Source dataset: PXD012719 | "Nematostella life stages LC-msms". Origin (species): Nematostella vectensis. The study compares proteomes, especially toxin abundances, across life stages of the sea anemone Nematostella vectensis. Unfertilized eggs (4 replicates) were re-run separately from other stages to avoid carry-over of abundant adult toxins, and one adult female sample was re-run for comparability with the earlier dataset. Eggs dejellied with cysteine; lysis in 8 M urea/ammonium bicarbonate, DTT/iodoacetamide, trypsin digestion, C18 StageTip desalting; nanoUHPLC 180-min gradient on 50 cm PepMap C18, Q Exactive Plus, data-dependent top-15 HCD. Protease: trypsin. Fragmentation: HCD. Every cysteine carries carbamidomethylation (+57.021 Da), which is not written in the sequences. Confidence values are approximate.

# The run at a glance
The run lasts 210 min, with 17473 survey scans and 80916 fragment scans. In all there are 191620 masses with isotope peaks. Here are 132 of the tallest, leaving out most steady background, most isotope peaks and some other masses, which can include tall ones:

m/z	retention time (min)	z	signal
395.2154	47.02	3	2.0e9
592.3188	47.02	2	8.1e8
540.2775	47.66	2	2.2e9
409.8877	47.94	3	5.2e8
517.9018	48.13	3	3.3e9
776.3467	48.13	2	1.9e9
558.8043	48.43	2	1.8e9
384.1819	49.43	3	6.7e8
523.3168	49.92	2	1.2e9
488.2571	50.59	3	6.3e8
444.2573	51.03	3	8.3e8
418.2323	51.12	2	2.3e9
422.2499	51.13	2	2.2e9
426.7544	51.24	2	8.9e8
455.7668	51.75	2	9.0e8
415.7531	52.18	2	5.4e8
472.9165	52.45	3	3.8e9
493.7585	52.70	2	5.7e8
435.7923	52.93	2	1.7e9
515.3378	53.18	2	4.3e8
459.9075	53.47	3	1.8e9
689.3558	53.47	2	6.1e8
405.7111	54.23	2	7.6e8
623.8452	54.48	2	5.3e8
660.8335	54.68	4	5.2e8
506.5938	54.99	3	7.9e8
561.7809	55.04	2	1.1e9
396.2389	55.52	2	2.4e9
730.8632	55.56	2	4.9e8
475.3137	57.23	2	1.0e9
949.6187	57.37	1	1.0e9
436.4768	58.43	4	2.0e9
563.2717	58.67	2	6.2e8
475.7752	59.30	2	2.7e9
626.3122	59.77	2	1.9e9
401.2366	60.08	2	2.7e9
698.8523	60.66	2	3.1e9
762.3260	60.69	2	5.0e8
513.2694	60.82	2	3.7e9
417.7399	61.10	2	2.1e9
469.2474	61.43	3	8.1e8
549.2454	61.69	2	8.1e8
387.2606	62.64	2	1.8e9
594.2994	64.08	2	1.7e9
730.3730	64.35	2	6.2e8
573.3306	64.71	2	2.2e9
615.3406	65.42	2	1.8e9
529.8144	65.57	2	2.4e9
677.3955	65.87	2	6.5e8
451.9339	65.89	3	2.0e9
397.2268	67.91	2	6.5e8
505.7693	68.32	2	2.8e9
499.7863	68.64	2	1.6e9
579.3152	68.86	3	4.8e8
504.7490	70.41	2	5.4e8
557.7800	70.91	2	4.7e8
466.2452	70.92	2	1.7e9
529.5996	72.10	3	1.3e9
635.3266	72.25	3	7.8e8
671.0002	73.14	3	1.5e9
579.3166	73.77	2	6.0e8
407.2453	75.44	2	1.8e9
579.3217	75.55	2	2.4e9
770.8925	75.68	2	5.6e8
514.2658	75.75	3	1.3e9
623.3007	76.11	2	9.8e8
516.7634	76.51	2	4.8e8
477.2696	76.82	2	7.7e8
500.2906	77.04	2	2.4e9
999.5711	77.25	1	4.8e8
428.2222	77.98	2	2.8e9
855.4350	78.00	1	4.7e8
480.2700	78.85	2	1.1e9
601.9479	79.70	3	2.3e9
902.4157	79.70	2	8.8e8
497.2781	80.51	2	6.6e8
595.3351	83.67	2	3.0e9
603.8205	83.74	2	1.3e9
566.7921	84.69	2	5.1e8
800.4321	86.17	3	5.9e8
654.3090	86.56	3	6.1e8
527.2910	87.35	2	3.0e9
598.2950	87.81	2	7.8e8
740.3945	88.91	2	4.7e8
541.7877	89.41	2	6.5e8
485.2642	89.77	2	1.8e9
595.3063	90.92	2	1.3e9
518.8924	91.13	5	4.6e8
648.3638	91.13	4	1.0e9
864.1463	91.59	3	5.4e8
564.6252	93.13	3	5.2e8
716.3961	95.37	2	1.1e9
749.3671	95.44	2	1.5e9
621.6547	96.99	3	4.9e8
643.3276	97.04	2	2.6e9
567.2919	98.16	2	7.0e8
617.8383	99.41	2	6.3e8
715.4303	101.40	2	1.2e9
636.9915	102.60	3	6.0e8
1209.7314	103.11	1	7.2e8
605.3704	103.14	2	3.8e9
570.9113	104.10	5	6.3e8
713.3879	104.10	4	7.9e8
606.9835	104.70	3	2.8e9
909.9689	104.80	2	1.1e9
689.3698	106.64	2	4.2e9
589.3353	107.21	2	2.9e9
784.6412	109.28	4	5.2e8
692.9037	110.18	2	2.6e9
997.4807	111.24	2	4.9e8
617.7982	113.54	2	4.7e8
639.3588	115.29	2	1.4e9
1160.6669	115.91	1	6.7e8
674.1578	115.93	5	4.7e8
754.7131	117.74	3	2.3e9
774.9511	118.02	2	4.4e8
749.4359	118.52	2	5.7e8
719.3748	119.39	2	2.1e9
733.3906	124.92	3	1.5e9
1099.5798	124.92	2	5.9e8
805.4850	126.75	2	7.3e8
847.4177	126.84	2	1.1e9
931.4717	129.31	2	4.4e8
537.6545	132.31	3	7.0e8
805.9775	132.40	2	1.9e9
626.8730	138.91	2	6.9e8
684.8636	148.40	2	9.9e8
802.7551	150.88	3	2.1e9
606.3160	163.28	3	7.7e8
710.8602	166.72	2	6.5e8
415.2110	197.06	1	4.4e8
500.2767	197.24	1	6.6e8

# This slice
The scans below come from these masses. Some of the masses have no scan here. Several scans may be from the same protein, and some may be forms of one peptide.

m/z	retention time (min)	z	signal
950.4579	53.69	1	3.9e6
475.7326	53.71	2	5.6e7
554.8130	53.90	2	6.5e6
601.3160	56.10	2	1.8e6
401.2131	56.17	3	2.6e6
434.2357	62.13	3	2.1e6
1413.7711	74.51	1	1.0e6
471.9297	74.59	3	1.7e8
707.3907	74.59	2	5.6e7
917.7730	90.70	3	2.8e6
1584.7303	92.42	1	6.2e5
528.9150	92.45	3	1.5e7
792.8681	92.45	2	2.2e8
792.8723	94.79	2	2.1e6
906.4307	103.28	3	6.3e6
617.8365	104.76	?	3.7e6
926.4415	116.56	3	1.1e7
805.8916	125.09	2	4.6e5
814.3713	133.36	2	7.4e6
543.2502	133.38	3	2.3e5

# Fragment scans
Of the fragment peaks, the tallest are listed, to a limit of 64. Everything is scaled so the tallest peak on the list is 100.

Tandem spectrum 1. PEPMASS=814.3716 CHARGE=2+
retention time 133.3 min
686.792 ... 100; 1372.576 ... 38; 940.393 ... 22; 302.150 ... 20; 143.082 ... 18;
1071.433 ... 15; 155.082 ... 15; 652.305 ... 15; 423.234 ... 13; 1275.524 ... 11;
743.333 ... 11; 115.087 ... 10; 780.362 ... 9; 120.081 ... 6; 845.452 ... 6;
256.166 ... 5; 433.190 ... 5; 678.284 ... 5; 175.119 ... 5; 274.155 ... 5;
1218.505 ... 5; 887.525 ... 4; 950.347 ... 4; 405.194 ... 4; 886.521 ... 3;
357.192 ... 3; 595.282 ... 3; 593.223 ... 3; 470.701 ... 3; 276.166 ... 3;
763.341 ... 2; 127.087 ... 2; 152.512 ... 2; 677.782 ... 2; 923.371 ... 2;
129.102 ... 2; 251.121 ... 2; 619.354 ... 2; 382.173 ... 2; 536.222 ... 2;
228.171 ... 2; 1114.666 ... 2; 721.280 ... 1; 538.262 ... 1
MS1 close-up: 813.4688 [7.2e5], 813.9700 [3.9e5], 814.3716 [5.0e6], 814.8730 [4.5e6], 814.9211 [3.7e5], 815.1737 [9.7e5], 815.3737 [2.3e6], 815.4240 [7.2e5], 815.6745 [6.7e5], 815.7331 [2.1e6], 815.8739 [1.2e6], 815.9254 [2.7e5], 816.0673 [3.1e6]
Putative peptide: [Carbamyl]-VIPGFMCQGGDFTR
Posterior probability: 0.85
Protein: Peptidyl-prolyl cis-trans isomerase (NEMVEDRAFT_v1g237586, A7SXN2)
Identified fragments:
| m/z | ion |
|---|---|
| 175.119 | y_1 |
| 276.166 | y_2 |
| 423.234 | y_3 |
| 538.262 | y_4 |
| 595.282 | y_5 |
| 652.305 | y_6 |
| 780.362 | y_7 |
| 940.393 | y_8 |
| 470.701 | y_8^2 |
| 1071.433 | y_9 |
| 536.222 | y_9^2 |
| 1218.505 | y_10 |
| 1275.524 | y_11 |
| 1372.576 | y_12 |
| 686.792 | y_12^2 |
| 743.333 | y_13^2 |
| 143.082 | b_1 |
| 256.166 | b_2 |
| 763.341 | y_7-NH3 |
| 382.173 | y_7-NH3^2 |
| 923.371 | y_8-NH3 |
| 677.782 | y_12-H2O^2 |
| 678.284 | y_12-NH3^2 |
| 115.087 | a_1 |
| 228.171 | a_2 |
| 127.087 | internal-PG-CO |
| 155.082 | internal-PG |
| 302.150 | internal-PGF |
| 433.190 | internal-PGFM |
| 593.223 | internal-PGFMC |
| 721.280 | internal-PGFMCQ |
| 120.081 | imm(F) |

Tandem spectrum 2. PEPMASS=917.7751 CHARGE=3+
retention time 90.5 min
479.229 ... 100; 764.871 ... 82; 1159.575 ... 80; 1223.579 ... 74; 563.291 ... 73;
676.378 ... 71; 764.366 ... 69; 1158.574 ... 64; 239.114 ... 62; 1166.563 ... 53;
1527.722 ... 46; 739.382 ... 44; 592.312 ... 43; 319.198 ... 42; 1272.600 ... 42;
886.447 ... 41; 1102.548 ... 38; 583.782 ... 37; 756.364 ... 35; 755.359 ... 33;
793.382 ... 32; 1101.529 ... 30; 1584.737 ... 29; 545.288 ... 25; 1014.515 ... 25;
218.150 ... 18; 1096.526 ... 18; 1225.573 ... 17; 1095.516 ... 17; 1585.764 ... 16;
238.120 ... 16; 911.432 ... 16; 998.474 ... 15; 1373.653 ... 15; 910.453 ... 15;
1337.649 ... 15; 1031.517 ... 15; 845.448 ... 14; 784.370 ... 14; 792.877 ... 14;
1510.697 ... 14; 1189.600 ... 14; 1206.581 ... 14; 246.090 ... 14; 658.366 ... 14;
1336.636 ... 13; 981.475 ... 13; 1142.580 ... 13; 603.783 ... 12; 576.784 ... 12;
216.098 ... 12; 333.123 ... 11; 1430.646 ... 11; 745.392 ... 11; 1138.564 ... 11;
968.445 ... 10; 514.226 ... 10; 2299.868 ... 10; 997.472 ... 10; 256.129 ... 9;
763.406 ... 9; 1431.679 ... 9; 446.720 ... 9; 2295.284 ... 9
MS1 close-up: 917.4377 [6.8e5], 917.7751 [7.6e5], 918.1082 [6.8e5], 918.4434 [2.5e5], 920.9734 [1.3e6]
Putative peptide: HTGPGILSM[Oxidation]ANAGPGTNGSQFFLCTAK selected as M+1
Posterior probability: 0.99
Protein: Peptidyl-prolyl cis-trans isomerase (NEMVEDRAFT_v1g237586, A7SXN2)
Identified fragments:
| m/z | ion |
|---|---|
| 218.150 | y_2 |
| 319.198 | y_3 |
| 479.229 | y_4 |
| 592.312 | y_5 |
| 739.382 | y_6 |
| 886.447 | y_7 |
| 1014.515 | y_8 |
| 1101.529 | y_9 |
| 1158.574 | y_10 |
| 1272.600 | y_11 |
| 1373.653 | y_12 |
| 1527.722 | y_14 |
| 764.366 | y_14^2 |
| 1584.737 | y_15 |
| 792.877 | y_15^2 |
| 239.114 | b_2 |
| 563.291 | b_6 |
| 676.378 | b_7 |
| 763.406 | b_8 |
| 910.453 | b_9 |
| 981.475 | b_10 |
| 1095.516 | b_11 |
| 1166.563 | b_12 |
| 583.782 | b_12^2 |
| 1223.579 | b_13 |
| 997.472 | y_8-NH3 |
| 1510.697 | y_14-NH3 |
| 755.359 | y_14-H2O^2 |
| 784.370 | y_15-NH3^2 |
| 545.288 | b_6-H2O |
| 658.366 | b_7-H2O |
| 745.392 | b_8-H2O |
| 446.720 | b_9-H2O^2 |
| 603.783 | b_13-NH3^2 |
| 1585.764 | b_18-CH4SO |
| 1138.564 | a_12 |
| 911.432 | prec-H2O^3 |
| 216.098 | internal-TN |
| 238.120 | internal-TGP-H2O |
| 256.129 | internal-TGP |
| 333.123 | internal-M[Oxidation]AN |
| 514.226 | internal-PGTNGS |
| 764.871 | y_14^2 iso1 |
| 793.382 | y_15^2 iso1 |
| 998.474 | y_8-NH3 iso1 |
| 1096.526 | b_11 iso1 |
| 1159.575 | y_10 iso1 |

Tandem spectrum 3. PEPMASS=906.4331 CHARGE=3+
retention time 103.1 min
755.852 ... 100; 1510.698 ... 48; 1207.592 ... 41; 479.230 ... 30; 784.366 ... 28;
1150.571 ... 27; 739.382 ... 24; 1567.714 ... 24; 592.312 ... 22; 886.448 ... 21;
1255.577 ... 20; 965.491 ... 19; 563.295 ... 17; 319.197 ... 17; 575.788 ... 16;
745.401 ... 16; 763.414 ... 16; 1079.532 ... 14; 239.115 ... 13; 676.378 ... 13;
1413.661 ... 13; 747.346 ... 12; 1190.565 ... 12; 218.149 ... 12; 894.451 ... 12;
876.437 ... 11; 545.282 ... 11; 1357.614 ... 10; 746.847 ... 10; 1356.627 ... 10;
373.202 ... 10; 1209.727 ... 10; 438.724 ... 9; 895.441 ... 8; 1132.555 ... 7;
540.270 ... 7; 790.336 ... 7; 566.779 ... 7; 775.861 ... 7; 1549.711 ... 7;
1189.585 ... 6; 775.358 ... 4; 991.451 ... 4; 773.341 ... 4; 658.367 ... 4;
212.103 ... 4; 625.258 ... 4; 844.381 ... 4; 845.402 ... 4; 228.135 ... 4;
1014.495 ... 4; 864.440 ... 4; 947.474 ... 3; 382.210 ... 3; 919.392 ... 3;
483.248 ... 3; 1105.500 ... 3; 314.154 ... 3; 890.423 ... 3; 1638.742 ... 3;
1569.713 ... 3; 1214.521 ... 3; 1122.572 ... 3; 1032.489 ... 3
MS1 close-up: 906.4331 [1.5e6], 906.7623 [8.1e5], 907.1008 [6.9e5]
Putative peptide: HTGPGILSMANAGPGTN[Ammonia-loss]GSQFFLCTAK
Posterior probability: 0.65
Close rivals: HTGPGILSMANAGPGTNGSQ[Ammonia-loss]FFLCTAK [0.05]
The fragments leave the site open.
Protein: Peptidyl-prolyl cis-trans isomerase (NEMVEDRAFT_v1g237586, A7SXN2), if the peptide is right
Identified fragments for the first candidate:
| m/z | ion |
|---|---|
| 218.149 | y_2 |
| 319.197 | y_3 |
| 479.230 | y_4 |
| 592.312 | y_5 |
| 739.382 | y_6 |
| 886.448 | y_7 |
| 1255.577 | y_11 |
| 1356.627 | y_12 |
| 1413.661 | y_13 |
| 1510.698 | y_14 |
| 755.852 | y_14^2 |
| 1567.714 | y_15 |
| 784.366 | y_15^2 |
| 1638.742 | y_16 |
| 239.115 | b_2 |
| 563.295 | b_6 |
| 676.378 | b_7 |
| 763.414 | b_8 |
| 382.210 | b_8^2 |
| 894.451 | b_9 |
| 965.491 | b_10 |
| 483.248 | b_10^2 |
| 1079.532 | b_11 |
| 540.270 | b_11^2 |
| 1150.571 | b_12 |
| 575.788 | b_12^2 |
| 1207.592 | b_13 |
| 746.847 | y_14-H2O^2 |
| 747.346 | y_14-NH3^2 |
| 1549.711 | y_15-H2O |
| 775.358 | y_15-H2O^2 |
| 775.861 | y_15-NH3^2 |
| 545.282 | b_6-H2O |
| 658.367 | b_7-H2O |
| 745.401 | b_8-H2O |
| 373.202 | b_8-H2O^2 |
| 876.437 | b_9-H2O |
| 438.724 | b_9-H2O^2 |
| 947.474 | b_10-H2O |
| 1132.555 | b_12-H2O |
| 566.779 | b_12-H2O^2 |
| 1189.585 | b_13-H2O |
| 1190.565 | b_13-NH3 |
| 1122.572 | a_12 |
| 212.103 | internal-GPG |

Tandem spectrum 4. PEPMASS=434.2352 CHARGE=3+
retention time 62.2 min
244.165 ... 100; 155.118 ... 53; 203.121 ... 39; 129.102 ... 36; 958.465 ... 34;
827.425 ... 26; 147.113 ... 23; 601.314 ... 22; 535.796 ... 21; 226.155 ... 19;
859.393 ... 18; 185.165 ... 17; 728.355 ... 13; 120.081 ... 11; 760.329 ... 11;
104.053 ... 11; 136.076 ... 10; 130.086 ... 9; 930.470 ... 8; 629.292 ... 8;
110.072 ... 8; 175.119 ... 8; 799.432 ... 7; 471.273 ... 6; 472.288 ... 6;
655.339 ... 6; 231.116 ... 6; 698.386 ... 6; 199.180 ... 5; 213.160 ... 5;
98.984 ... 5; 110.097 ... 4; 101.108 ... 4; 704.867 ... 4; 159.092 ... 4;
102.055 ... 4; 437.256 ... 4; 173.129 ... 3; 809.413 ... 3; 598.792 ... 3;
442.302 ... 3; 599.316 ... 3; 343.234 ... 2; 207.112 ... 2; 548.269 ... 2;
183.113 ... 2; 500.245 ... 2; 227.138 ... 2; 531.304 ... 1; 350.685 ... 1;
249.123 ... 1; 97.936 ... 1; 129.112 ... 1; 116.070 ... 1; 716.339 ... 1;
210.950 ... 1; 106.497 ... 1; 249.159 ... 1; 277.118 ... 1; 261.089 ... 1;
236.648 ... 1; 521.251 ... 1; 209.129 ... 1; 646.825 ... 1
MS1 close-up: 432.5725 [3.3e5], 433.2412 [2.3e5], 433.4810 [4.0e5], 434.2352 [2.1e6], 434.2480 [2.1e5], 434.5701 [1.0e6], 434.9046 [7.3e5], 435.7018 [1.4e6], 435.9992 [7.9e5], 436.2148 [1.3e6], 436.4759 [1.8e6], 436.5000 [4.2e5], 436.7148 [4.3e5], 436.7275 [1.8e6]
Putative peptide: VMELRDDVVPK
Posterior probability: 0.99
Protein: Peptidyl-prolyl cis-trans isomerase (NEMVEDRAFT_v1g237586, A7SXN2)
Identified fragments:
| m/z | ion |
|---|---|
| 147.113 | y_1 |
| 244.165 | y_2 |
| 343.234 | y_3 |
| 442.302 | y_4 |
| 471.273 | y_8^2 |
| 535.796 | y_9^2 |
| 601.314 | y_10^2 |
| 231.116 | b_2 |
| 859.393 | b_7 |
| 958.465 | b_8 |
| 129.102 | y_1-H2O |
| 130.086 | y_1-NH3 |
| 226.155 | y_2-H2O |
| 227.138 | y_2-NH3 |
| 203.121 | a_2 |
| 930.470 | a_8 |
| 261.089 | internal-ME |
| 500.245 | internal-LRDD |
| 101.108 | imm(K) |
| 102.055 | imm(E) |
| 104.053 | imm(M) |
| 129.112 | imm(R) |

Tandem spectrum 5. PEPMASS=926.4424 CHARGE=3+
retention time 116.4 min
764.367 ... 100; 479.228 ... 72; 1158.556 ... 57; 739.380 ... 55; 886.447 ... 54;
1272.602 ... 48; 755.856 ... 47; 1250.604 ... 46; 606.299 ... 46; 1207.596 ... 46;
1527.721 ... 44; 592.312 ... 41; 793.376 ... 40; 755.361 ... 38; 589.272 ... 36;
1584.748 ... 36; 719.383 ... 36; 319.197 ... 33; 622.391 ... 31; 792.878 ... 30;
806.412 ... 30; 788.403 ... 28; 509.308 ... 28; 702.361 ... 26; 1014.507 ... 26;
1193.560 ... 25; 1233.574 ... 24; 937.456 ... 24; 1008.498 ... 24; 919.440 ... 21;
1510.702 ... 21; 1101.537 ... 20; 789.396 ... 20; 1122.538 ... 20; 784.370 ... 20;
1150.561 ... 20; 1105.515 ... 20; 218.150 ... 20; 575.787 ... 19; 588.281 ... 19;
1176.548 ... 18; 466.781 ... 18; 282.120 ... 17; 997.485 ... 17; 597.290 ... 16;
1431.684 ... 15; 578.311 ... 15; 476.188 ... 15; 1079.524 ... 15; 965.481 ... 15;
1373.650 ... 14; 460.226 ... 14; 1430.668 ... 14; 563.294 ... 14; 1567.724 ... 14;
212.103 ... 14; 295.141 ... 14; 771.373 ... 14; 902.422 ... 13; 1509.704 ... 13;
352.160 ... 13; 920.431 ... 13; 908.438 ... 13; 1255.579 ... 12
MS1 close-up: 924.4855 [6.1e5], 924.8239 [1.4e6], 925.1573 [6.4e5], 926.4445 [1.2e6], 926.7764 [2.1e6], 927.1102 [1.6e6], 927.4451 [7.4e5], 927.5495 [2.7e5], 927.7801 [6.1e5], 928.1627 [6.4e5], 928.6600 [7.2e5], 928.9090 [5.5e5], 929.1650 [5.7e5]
Putative peptide: [Carbamyl]-HTGPGILSMANAGPGTNGSQFFLCTAK
Posterior probability: 0.50
Protein: Peptidyl-prolyl cis-trans isomerase (NEMVEDRAFT_v1g237586, A7SXN2), if the peptide is right
Identified fragments:
| m/z | ion |
|---|---|
| 218.150 | y_2 |
| 319.197 | y_3 |
| 479.228 | y_4 |
| 592.312 | y_5 |
| 739.380 | y_6 |
| 886.447 | y_7 |
| 1014.507 | y_8 |
| 1101.537 | y_9 |
| 1158.556 | y_10 |
| 1272.602 | y_11 |
| 1373.650 | y_12 |
| 1430.668 | y_13 |
| 1527.721 | y_14 |
| 764.367 | y_14^2 |
| 1584.748 | y_15 |
| 792.878 | y_15^2 |
| 282.120 | b_2 |
| 606.299 | b_6 |
| 719.383 | b_7 |
| 806.412 | b_8 |
| 937.456 | b_9 |
| 1008.498 | b_10 |
| 1122.538 | b_11 |
| 597.290 | b_12^2 |
| 1250.604 | b_13 |
| 997.485 | y_8-NH3 |
| 1255.579 | y_11-NH3 |
| 1509.704 | y_14-H2O |
| 1510.702 | y_14-NH3 |
| 755.361 | y_14-H2O^2 |
| 755.856 | y_14-NH3^2 |
| 1567.724 | y_15-NH3 |
| 784.370 | y_15-NH3^2 |
| 788.403 | b_8-H2O |
| 919.440 | b_9-H2O |
| 460.226 | b_9-H2O^2 |
| 1105.515 | b_11-NH3 |
| 1176.548 | b_12-NH3 |
| 1233.574 | b_13-NH3 |
| 920.431 | prec-H2O^3 |
| 212.103 | internal-GPG |
| 793.376 | y_15^2 iso1 |

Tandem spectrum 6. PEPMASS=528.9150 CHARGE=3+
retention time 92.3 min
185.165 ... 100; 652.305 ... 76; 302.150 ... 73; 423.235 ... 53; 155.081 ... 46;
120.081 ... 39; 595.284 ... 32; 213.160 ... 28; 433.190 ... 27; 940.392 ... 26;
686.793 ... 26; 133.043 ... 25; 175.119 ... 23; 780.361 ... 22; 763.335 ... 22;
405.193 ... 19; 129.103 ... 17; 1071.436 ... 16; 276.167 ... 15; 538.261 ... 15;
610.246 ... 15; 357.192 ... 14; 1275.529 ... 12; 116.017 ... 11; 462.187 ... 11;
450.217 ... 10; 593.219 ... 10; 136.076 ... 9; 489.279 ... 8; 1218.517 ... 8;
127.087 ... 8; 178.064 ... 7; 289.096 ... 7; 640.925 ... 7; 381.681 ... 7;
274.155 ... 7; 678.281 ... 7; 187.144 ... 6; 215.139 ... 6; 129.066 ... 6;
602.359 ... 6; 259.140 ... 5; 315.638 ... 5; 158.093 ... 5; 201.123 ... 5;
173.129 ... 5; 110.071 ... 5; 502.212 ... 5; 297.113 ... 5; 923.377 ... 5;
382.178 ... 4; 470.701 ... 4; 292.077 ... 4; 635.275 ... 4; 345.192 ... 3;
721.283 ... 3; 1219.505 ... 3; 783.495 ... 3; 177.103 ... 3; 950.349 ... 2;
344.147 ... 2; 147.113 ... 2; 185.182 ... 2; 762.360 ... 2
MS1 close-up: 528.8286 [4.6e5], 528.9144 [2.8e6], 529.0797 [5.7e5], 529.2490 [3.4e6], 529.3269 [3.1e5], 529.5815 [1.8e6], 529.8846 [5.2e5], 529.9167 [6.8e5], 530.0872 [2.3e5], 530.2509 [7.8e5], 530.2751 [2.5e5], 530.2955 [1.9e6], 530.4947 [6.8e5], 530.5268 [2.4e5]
Against scan 1, this peptide measures about 43.01 Da lighter. The peaks in common include that scan's y_5, y_6, y_7, y_8, y_8^2, y_9, y_11 and y_12^2. Shifted by that mass: scan 1's b_2 to 213.160.
Putative peptide: VIPGFMCQGGDFTR
Posterior probability: 0.99
Protein: Peptidyl-prolyl cis-trans isomerase (NEMVEDRAFT_v1g237586, A7SXN2)
Identified fragments:
| m/z | ion |
|---|---|
| 175.119 | y_1 |
| 276.167 | y_2 |
| 423.235 | y_3 |
| 538.261 | y_4 |
| 595.284 | y_5 |
| 652.305 | y_6 |
| 780.361 | y_7 |
| 940.392 | y_8 |
| 470.701 | y_8^2 |
| 1071.436 | y_9 |
| 1275.529 | y_11 |
| 686.793 | y_12^2 |
| 213.160 | b_2 |
| 158.093 | y_1-NH3 |
| 259.140 | y_2-NH3 |
| 635.275 | y_6-NH3 |
| 762.360 | y_7-H2O |
| 763.335 | y_7-NH3 |
| 381.681 | y_7-H2O^2 |
| 923.377 | y_8-NH3 |
| 462.187 | y_8-NH3^2 |
| 678.281 | y_12-NH3^2 |
| 185.165 | a_2 |
| 127.087 | internal-PG-CO |
| 155.081 | internal-PG |
| 289.096 | internal-CQ |
| 292.077 | internal-MC |
| 302.150 | internal-PGF |
| 433.190 | internal-PGFM |
| 593.219 | internal-PGFMC |
| 721.283 | internal-PGFMCQ |
| 120.081 | imm(F) |
| 133.043 | imm(C(cam)) |

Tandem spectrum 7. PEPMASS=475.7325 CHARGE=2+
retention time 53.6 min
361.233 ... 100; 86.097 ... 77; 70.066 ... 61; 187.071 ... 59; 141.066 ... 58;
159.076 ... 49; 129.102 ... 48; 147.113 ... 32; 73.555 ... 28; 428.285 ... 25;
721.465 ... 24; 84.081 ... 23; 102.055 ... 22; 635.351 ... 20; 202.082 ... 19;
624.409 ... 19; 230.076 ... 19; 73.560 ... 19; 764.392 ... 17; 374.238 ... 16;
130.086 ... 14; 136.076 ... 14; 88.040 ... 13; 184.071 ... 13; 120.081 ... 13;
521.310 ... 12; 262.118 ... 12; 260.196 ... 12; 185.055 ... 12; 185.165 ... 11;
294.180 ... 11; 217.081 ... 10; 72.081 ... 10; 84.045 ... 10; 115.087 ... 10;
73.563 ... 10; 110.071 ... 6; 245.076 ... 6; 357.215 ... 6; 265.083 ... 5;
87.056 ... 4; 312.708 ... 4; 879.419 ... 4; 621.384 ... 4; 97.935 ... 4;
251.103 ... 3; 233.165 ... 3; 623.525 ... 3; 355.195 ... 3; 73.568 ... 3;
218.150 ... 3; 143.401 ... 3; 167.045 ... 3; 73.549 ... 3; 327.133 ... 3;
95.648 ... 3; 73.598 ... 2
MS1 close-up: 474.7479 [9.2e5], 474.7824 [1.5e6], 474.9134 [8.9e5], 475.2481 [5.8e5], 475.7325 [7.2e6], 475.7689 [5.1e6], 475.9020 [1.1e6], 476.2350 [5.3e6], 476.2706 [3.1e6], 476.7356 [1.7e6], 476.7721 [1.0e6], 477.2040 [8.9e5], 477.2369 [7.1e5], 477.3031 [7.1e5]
Putative peptide: ADENFNLK
Posterior probability: 0.99
Protein: Peptidyl-prolyl cis-trans isomerase (NEMVEDRAFT_v1g237586, A7SXN2)
Identified fragments:
| m/z | ion |
|---|---|
| 147.113 | y_1 |
| 260.196 | y_2 |
| 374.238 | y_3 |
| 521.310 | y_4 |
| 635.351 | y_5 |
| 764.392 | y_6 |
| 879.419 | y_7 |
| 187.071 | b_2 |
| 129.102 | y_1-H2O |
| 130.086 | y_1-NH3 |
| 357.215 | y_3-NH3 |
| 159.076 | a_2 |
| 84.045 | imm(E-H2O) |
| 84.081 | imm(K-NH3) |
| 86.097 | imm(L/I) |
| 87.056 | imm(N) |
| 88.040 | imm(D) |
| 102.055 | imm(E) |
| 120.081 | imm(F) |

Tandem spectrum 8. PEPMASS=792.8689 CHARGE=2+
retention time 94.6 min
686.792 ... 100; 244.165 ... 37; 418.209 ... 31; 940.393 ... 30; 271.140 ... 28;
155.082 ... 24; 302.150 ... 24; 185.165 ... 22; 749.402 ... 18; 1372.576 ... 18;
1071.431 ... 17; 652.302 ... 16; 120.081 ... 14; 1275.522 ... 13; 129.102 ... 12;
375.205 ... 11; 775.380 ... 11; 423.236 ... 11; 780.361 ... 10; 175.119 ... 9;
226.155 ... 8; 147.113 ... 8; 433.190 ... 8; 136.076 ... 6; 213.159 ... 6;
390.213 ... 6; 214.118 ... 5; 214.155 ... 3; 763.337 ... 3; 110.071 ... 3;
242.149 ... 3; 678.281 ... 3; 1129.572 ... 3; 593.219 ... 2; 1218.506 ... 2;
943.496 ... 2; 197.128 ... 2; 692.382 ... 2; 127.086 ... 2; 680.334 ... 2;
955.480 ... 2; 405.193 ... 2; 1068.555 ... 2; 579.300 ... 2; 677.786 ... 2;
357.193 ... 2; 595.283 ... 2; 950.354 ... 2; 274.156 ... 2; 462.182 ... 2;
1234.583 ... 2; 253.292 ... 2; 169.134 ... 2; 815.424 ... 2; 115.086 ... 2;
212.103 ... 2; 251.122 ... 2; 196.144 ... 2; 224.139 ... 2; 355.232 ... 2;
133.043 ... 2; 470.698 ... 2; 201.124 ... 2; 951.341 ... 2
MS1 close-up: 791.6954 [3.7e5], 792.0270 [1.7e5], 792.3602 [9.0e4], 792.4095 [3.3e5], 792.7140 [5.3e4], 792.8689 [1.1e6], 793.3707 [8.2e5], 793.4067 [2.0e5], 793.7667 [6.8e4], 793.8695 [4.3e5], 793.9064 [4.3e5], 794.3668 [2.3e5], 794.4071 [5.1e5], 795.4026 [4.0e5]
Same neutral mass as scan 6, in a different charge state, but 2 min later. The peaks in common include scan 6's y_5, y_6, y_7, y_8, y_8^2, y_9, y_11 and y_12^2.
Putative peptide: VIPGFMCQGGDFTR
Posterior probability: 0.99
Protein: Peptidyl-prolyl cis-trans isomerase (NEMVEDRAFT_v1g237586, A7SXN2)
Identified fragments:
| m/z | ion |
|---|---|
| 175.119 | y_1 |
| 423.236 | y_3 |
| 595.283 | y_5 |
| 652.302 | y_6 |
| 780.361 | y_7 |
| 940.393 | y_8 |
| 470.698 | y_8^2 |
| 1071.431 | y_9 |
| 1218.506 | y_10 |
| 1275.522 | y_11 |
| 1372.576 | y_12 |
| 686.792 | y_12^2 |
| 213.159 | b_2 |
| 763.337 | y_7-NH3 |
| 462.182 | y_8-NH3^2 |
| 677.786 | y_12-H2O^2 |
| 678.281 | y_12-NH3^2 |
| 185.165 | a_2 |
| 127.086 | internal-PG-CO |
| 155.082 | internal-PG |
| 302.150 | internal-PGF |
| 433.190 | internal-PGFM |
| 593.219 | internal-PGFMC |
| 120.081 | imm(F) |
| 133.043 | imm(C(cam)) |

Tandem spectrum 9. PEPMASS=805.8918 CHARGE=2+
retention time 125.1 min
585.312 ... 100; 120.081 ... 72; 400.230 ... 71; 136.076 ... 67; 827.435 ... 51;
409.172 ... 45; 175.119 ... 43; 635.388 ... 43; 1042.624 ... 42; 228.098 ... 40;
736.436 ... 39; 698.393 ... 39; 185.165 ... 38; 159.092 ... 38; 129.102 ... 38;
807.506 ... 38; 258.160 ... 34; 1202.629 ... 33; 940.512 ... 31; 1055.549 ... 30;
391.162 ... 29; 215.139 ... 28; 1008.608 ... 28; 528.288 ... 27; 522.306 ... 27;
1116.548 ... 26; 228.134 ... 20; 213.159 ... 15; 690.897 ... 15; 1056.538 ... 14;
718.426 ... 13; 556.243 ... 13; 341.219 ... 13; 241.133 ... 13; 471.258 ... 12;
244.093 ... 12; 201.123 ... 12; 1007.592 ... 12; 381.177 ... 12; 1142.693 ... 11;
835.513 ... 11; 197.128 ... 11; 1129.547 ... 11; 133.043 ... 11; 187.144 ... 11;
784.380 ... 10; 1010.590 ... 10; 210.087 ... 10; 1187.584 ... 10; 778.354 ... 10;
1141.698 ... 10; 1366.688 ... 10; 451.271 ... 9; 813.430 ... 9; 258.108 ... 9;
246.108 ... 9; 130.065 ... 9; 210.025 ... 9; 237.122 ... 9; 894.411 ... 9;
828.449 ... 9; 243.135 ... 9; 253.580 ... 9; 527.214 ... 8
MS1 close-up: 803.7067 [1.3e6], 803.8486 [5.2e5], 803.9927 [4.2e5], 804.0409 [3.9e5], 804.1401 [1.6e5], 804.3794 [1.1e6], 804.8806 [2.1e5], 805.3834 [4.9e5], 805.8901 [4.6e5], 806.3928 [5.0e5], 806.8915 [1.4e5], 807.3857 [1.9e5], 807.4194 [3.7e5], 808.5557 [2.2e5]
Putative peptide: [Carbamyl]-TTYFDIEIGGAPAGR
Posterior probability: 0.90
Protein: Peptidyl-prolyl cis-trans isomerase (NEMVEDRAFT_v1g237586, A7SXN2)
Identified fragments:
| m/z | ion |
|---|---|
| 175.119 | y_1 |
| 400.230 | y_4 |
| 528.288 | y_6 |
| 585.312 | y_7 |
| 698.393 | y_8 |
| 827.435 | y_9 |
| 940.512 | y_10 |
| 1055.549 | y_11 |
| 1202.629 | y_12 |
| 246.108 | b_2 |
| 409.172 | b_3 |
| 556.243 | b_4 |
| 228.098 | b_2-H2O |
| 391.162 | b_3-H2O |
| 381.177 | a_3 |
| 215.139 | internal-IE-CO |
| 228.134 | internal-IGG |
| 243.135 | internal-IE |
| 527.214 | internal-TYFD |
| 120.081 | imm(F) |
| 136.076 | imm(Y) |

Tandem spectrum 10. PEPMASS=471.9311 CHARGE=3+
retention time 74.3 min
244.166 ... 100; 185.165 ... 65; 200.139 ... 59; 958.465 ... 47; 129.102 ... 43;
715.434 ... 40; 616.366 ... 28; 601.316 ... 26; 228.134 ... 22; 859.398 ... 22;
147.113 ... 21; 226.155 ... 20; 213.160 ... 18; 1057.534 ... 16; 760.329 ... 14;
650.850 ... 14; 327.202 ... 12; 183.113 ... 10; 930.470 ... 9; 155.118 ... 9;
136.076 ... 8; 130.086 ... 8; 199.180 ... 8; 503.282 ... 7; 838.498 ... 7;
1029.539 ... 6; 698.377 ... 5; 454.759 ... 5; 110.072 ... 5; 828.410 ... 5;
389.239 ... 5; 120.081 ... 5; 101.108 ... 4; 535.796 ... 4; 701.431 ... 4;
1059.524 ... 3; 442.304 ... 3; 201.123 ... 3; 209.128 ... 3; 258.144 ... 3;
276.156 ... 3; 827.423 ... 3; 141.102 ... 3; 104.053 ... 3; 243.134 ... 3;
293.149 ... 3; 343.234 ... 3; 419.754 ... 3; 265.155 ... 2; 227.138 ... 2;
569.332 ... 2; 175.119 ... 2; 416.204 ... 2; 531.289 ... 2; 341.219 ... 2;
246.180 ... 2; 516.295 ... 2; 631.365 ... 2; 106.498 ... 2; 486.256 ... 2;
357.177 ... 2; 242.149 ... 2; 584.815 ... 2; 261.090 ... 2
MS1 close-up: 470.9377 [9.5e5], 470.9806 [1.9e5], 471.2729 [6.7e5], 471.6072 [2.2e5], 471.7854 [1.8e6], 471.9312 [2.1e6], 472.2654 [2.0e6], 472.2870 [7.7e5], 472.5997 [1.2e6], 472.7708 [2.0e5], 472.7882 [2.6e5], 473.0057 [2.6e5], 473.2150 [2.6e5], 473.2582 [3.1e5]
Against scan 4, the neutral mass is about 113.09 Da heavier. Shared peaks include that scan's y_1, y_2, y_3, y_4, y_9^2 and y_10^2.
Putative peptide: IVMELRDDVVPK
Posterior probability: 0.99
Protein: Peptidyl-prolyl cis-trans isomerase (NEMVEDRAFT_v1g237586, A7SXN2)
Identified fragments:
| m/z | ion |
|---|---|
| 147.113 | y_1 |
| 244.166 | y_2 |
| 343.234 | y_3 |
| 442.304 | y_4 |
| 535.796 | y_9^2 |
| 601.316 | y_10^2 |
| 650.850 | y_11^2 |
| 213.160 | b_2 |
| 129.102 | y_1-H2O |
| 130.086 | y_1-NH3 |
| 226.155 | y_2-H2O |
| 227.138 | y_2-NH3 |
| 185.165 | a_2 |
| 101.108 | imm(K) |
| 104.053 | imm(M) |
Probably co-isolated: NLVLNLEK [z=2] - b_2 228.134, y_2 276.156, b_3 327.202, y_3 389.239, y_4 503.282, y_5 616.366, y_6 715.434

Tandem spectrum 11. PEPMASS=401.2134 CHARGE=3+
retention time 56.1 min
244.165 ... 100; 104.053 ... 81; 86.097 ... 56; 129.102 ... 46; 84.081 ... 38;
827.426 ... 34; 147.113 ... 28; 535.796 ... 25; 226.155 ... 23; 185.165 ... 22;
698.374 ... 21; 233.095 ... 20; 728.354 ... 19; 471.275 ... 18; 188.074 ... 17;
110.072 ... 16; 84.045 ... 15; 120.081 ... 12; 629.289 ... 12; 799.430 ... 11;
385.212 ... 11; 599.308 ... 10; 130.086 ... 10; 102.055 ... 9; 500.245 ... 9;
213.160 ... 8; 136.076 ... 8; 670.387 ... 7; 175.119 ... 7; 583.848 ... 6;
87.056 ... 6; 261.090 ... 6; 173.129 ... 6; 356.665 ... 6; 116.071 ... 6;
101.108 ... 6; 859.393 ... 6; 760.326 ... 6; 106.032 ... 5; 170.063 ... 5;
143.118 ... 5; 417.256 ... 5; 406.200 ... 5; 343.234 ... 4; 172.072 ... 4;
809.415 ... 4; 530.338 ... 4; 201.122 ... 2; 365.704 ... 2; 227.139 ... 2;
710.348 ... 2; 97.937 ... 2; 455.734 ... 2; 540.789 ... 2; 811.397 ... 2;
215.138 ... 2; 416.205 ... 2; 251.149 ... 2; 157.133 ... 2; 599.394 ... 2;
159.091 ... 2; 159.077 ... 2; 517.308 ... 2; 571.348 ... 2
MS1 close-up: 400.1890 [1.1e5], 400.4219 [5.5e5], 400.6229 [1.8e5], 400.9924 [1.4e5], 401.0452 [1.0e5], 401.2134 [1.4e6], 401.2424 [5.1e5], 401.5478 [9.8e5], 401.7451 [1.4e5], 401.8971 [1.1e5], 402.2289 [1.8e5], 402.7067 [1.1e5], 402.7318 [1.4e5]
Against scan 4, this peptide measures about 99.07 Da lighter. The peaks in common include that scan's y_1, y_2, y_3, y_8^2 and y_9^2. Shifted by that mass: that scan's b_7 to 760.326 (b_6 here), b_8 to 859.393 (b_7 here).
Putative peptide: MELRDDVVPK
Posterior probability: 0.99
Protein: Peptidyl-prolyl cis-trans isomerase (NEMVEDRAFT_v1g237586, A7SXN2)
Identified fragments:
| m/z | ion |
|---|---|
| 147.113 | y_1 |
| 244.165 | y_2 |
| 343.234 | y_3 |
| 471.275 | y_8^2 |
| 535.796 | y_9^2 |
| 261.090 | b_2 |
| 760.326 | b_6 |
| 859.393 | b_7 |
| 129.102 | y_1-H2O |
| 130.086 | y_1-NH3 |
| 226.155 | y_2-H2O |
| 227.139 | y_2-NH3 |
| 233.095 | a_2 |
| 500.245 | internal-LRDD |
| 84.045 | imm(E-H2O) |
| 84.081 | imm(K-NH3) |
| 86.097 | imm(L/I) |
| 101.108 | imm(K) |
| 102.055 | imm(E) |
| 104.053 | imm(M) |

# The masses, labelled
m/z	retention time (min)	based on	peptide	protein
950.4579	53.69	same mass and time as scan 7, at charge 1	ADENFNLK	Peptidyl-prolyl cis-trans isomerase (A7SXN2)
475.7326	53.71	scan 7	ADENFNLK	Peptidyl-prolyl cis-trans isomerase (A7SXN2)
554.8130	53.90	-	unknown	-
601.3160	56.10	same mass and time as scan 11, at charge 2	MELRDDVVPK	Peptidyl-prolyl cis-trans isomerase (A7SXN2)
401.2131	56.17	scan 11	MELRDDVVPK	Peptidyl-prolyl cis-trans isomerase (A7SXN2)
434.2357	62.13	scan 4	VMELRDDVVPK	Peptidyl-prolyl cis-trans isomerase (A7SXN2)
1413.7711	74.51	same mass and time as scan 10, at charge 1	IVMELRDDVVPK	Peptidyl-prolyl cis-trans isomerase (A7SXN2)
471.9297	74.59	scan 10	IVMELRDDVVPK	Peptidyl-prolyl cis-trans isomerase (A7SXN2)
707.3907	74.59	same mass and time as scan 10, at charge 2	IVMELRDDVVPK	Peptidyl-prolyl cis-trans isomerase (A7SXN2)
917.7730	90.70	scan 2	HTGPGILSM[Oxidation]ANAGPGTNGSQFFLCTAK selected as M+1	Peptidyl-prolyl cis-trans isomerase (A7SXN2)
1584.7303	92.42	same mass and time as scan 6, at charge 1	VIPGFMCQGGDFTR	Peptidyl-prolyl cis-trans isomerase (A7SXN2)
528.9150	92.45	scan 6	VIPGFMCQGGDFTR	Peptidyl-prolyl cis-trans isomerase (A7SXN2)
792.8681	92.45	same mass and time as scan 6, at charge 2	VIPGFMCQGGDFTR	Peptidyl-prolyl cis-trans isomerase (A7SXN2)
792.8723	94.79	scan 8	VIPGFMCQGGDFTR	Peptidyl-prolyl cis-trans isomerase (A7SXN2)
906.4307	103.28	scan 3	HTGPGILSMANAGPGTN[Ammonia-loss]GSQFFLCTAK (uncertain)	Peptidyl-prolyl cis-trans isomerase (A7SXN2), if the peptide is right
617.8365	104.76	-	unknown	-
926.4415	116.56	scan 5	[Carbamyl]-HTGPGILSMANAGPGTNGSQFFLCTAK (uncertain)	Peptidyl-prolyl cis-trans isomerase (A7SXN2), if the peptide is right
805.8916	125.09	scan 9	[Carbamyl]-TTYFDIEIGGAPAGR	Peptidyl-prolyl cis-trans isomerase (A7SXN2)
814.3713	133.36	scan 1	[Carbamyl]-VIPGFMCQGGDFTR	Peptidyl-prolyl cis-trans isomerase (A7SXN2)
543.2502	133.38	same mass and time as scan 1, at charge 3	[Carbamyl]-VIPGFMCQGGDFTR	Peptidyl-prolyl cis-trans isomerase (A7SXN2)

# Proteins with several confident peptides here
- Scans 1, 2, 4, 6, 7, 8, 9, 10 and 11: 7 peptides of Peptidyl-prolyl cis-trans isomerase (NEMVEDRAFT_v1g237586, A7SXN2). These scans cover residues 4-30, 55-68 and 83-117 of its 163 residues. Scans 3 and 5 may belong here too.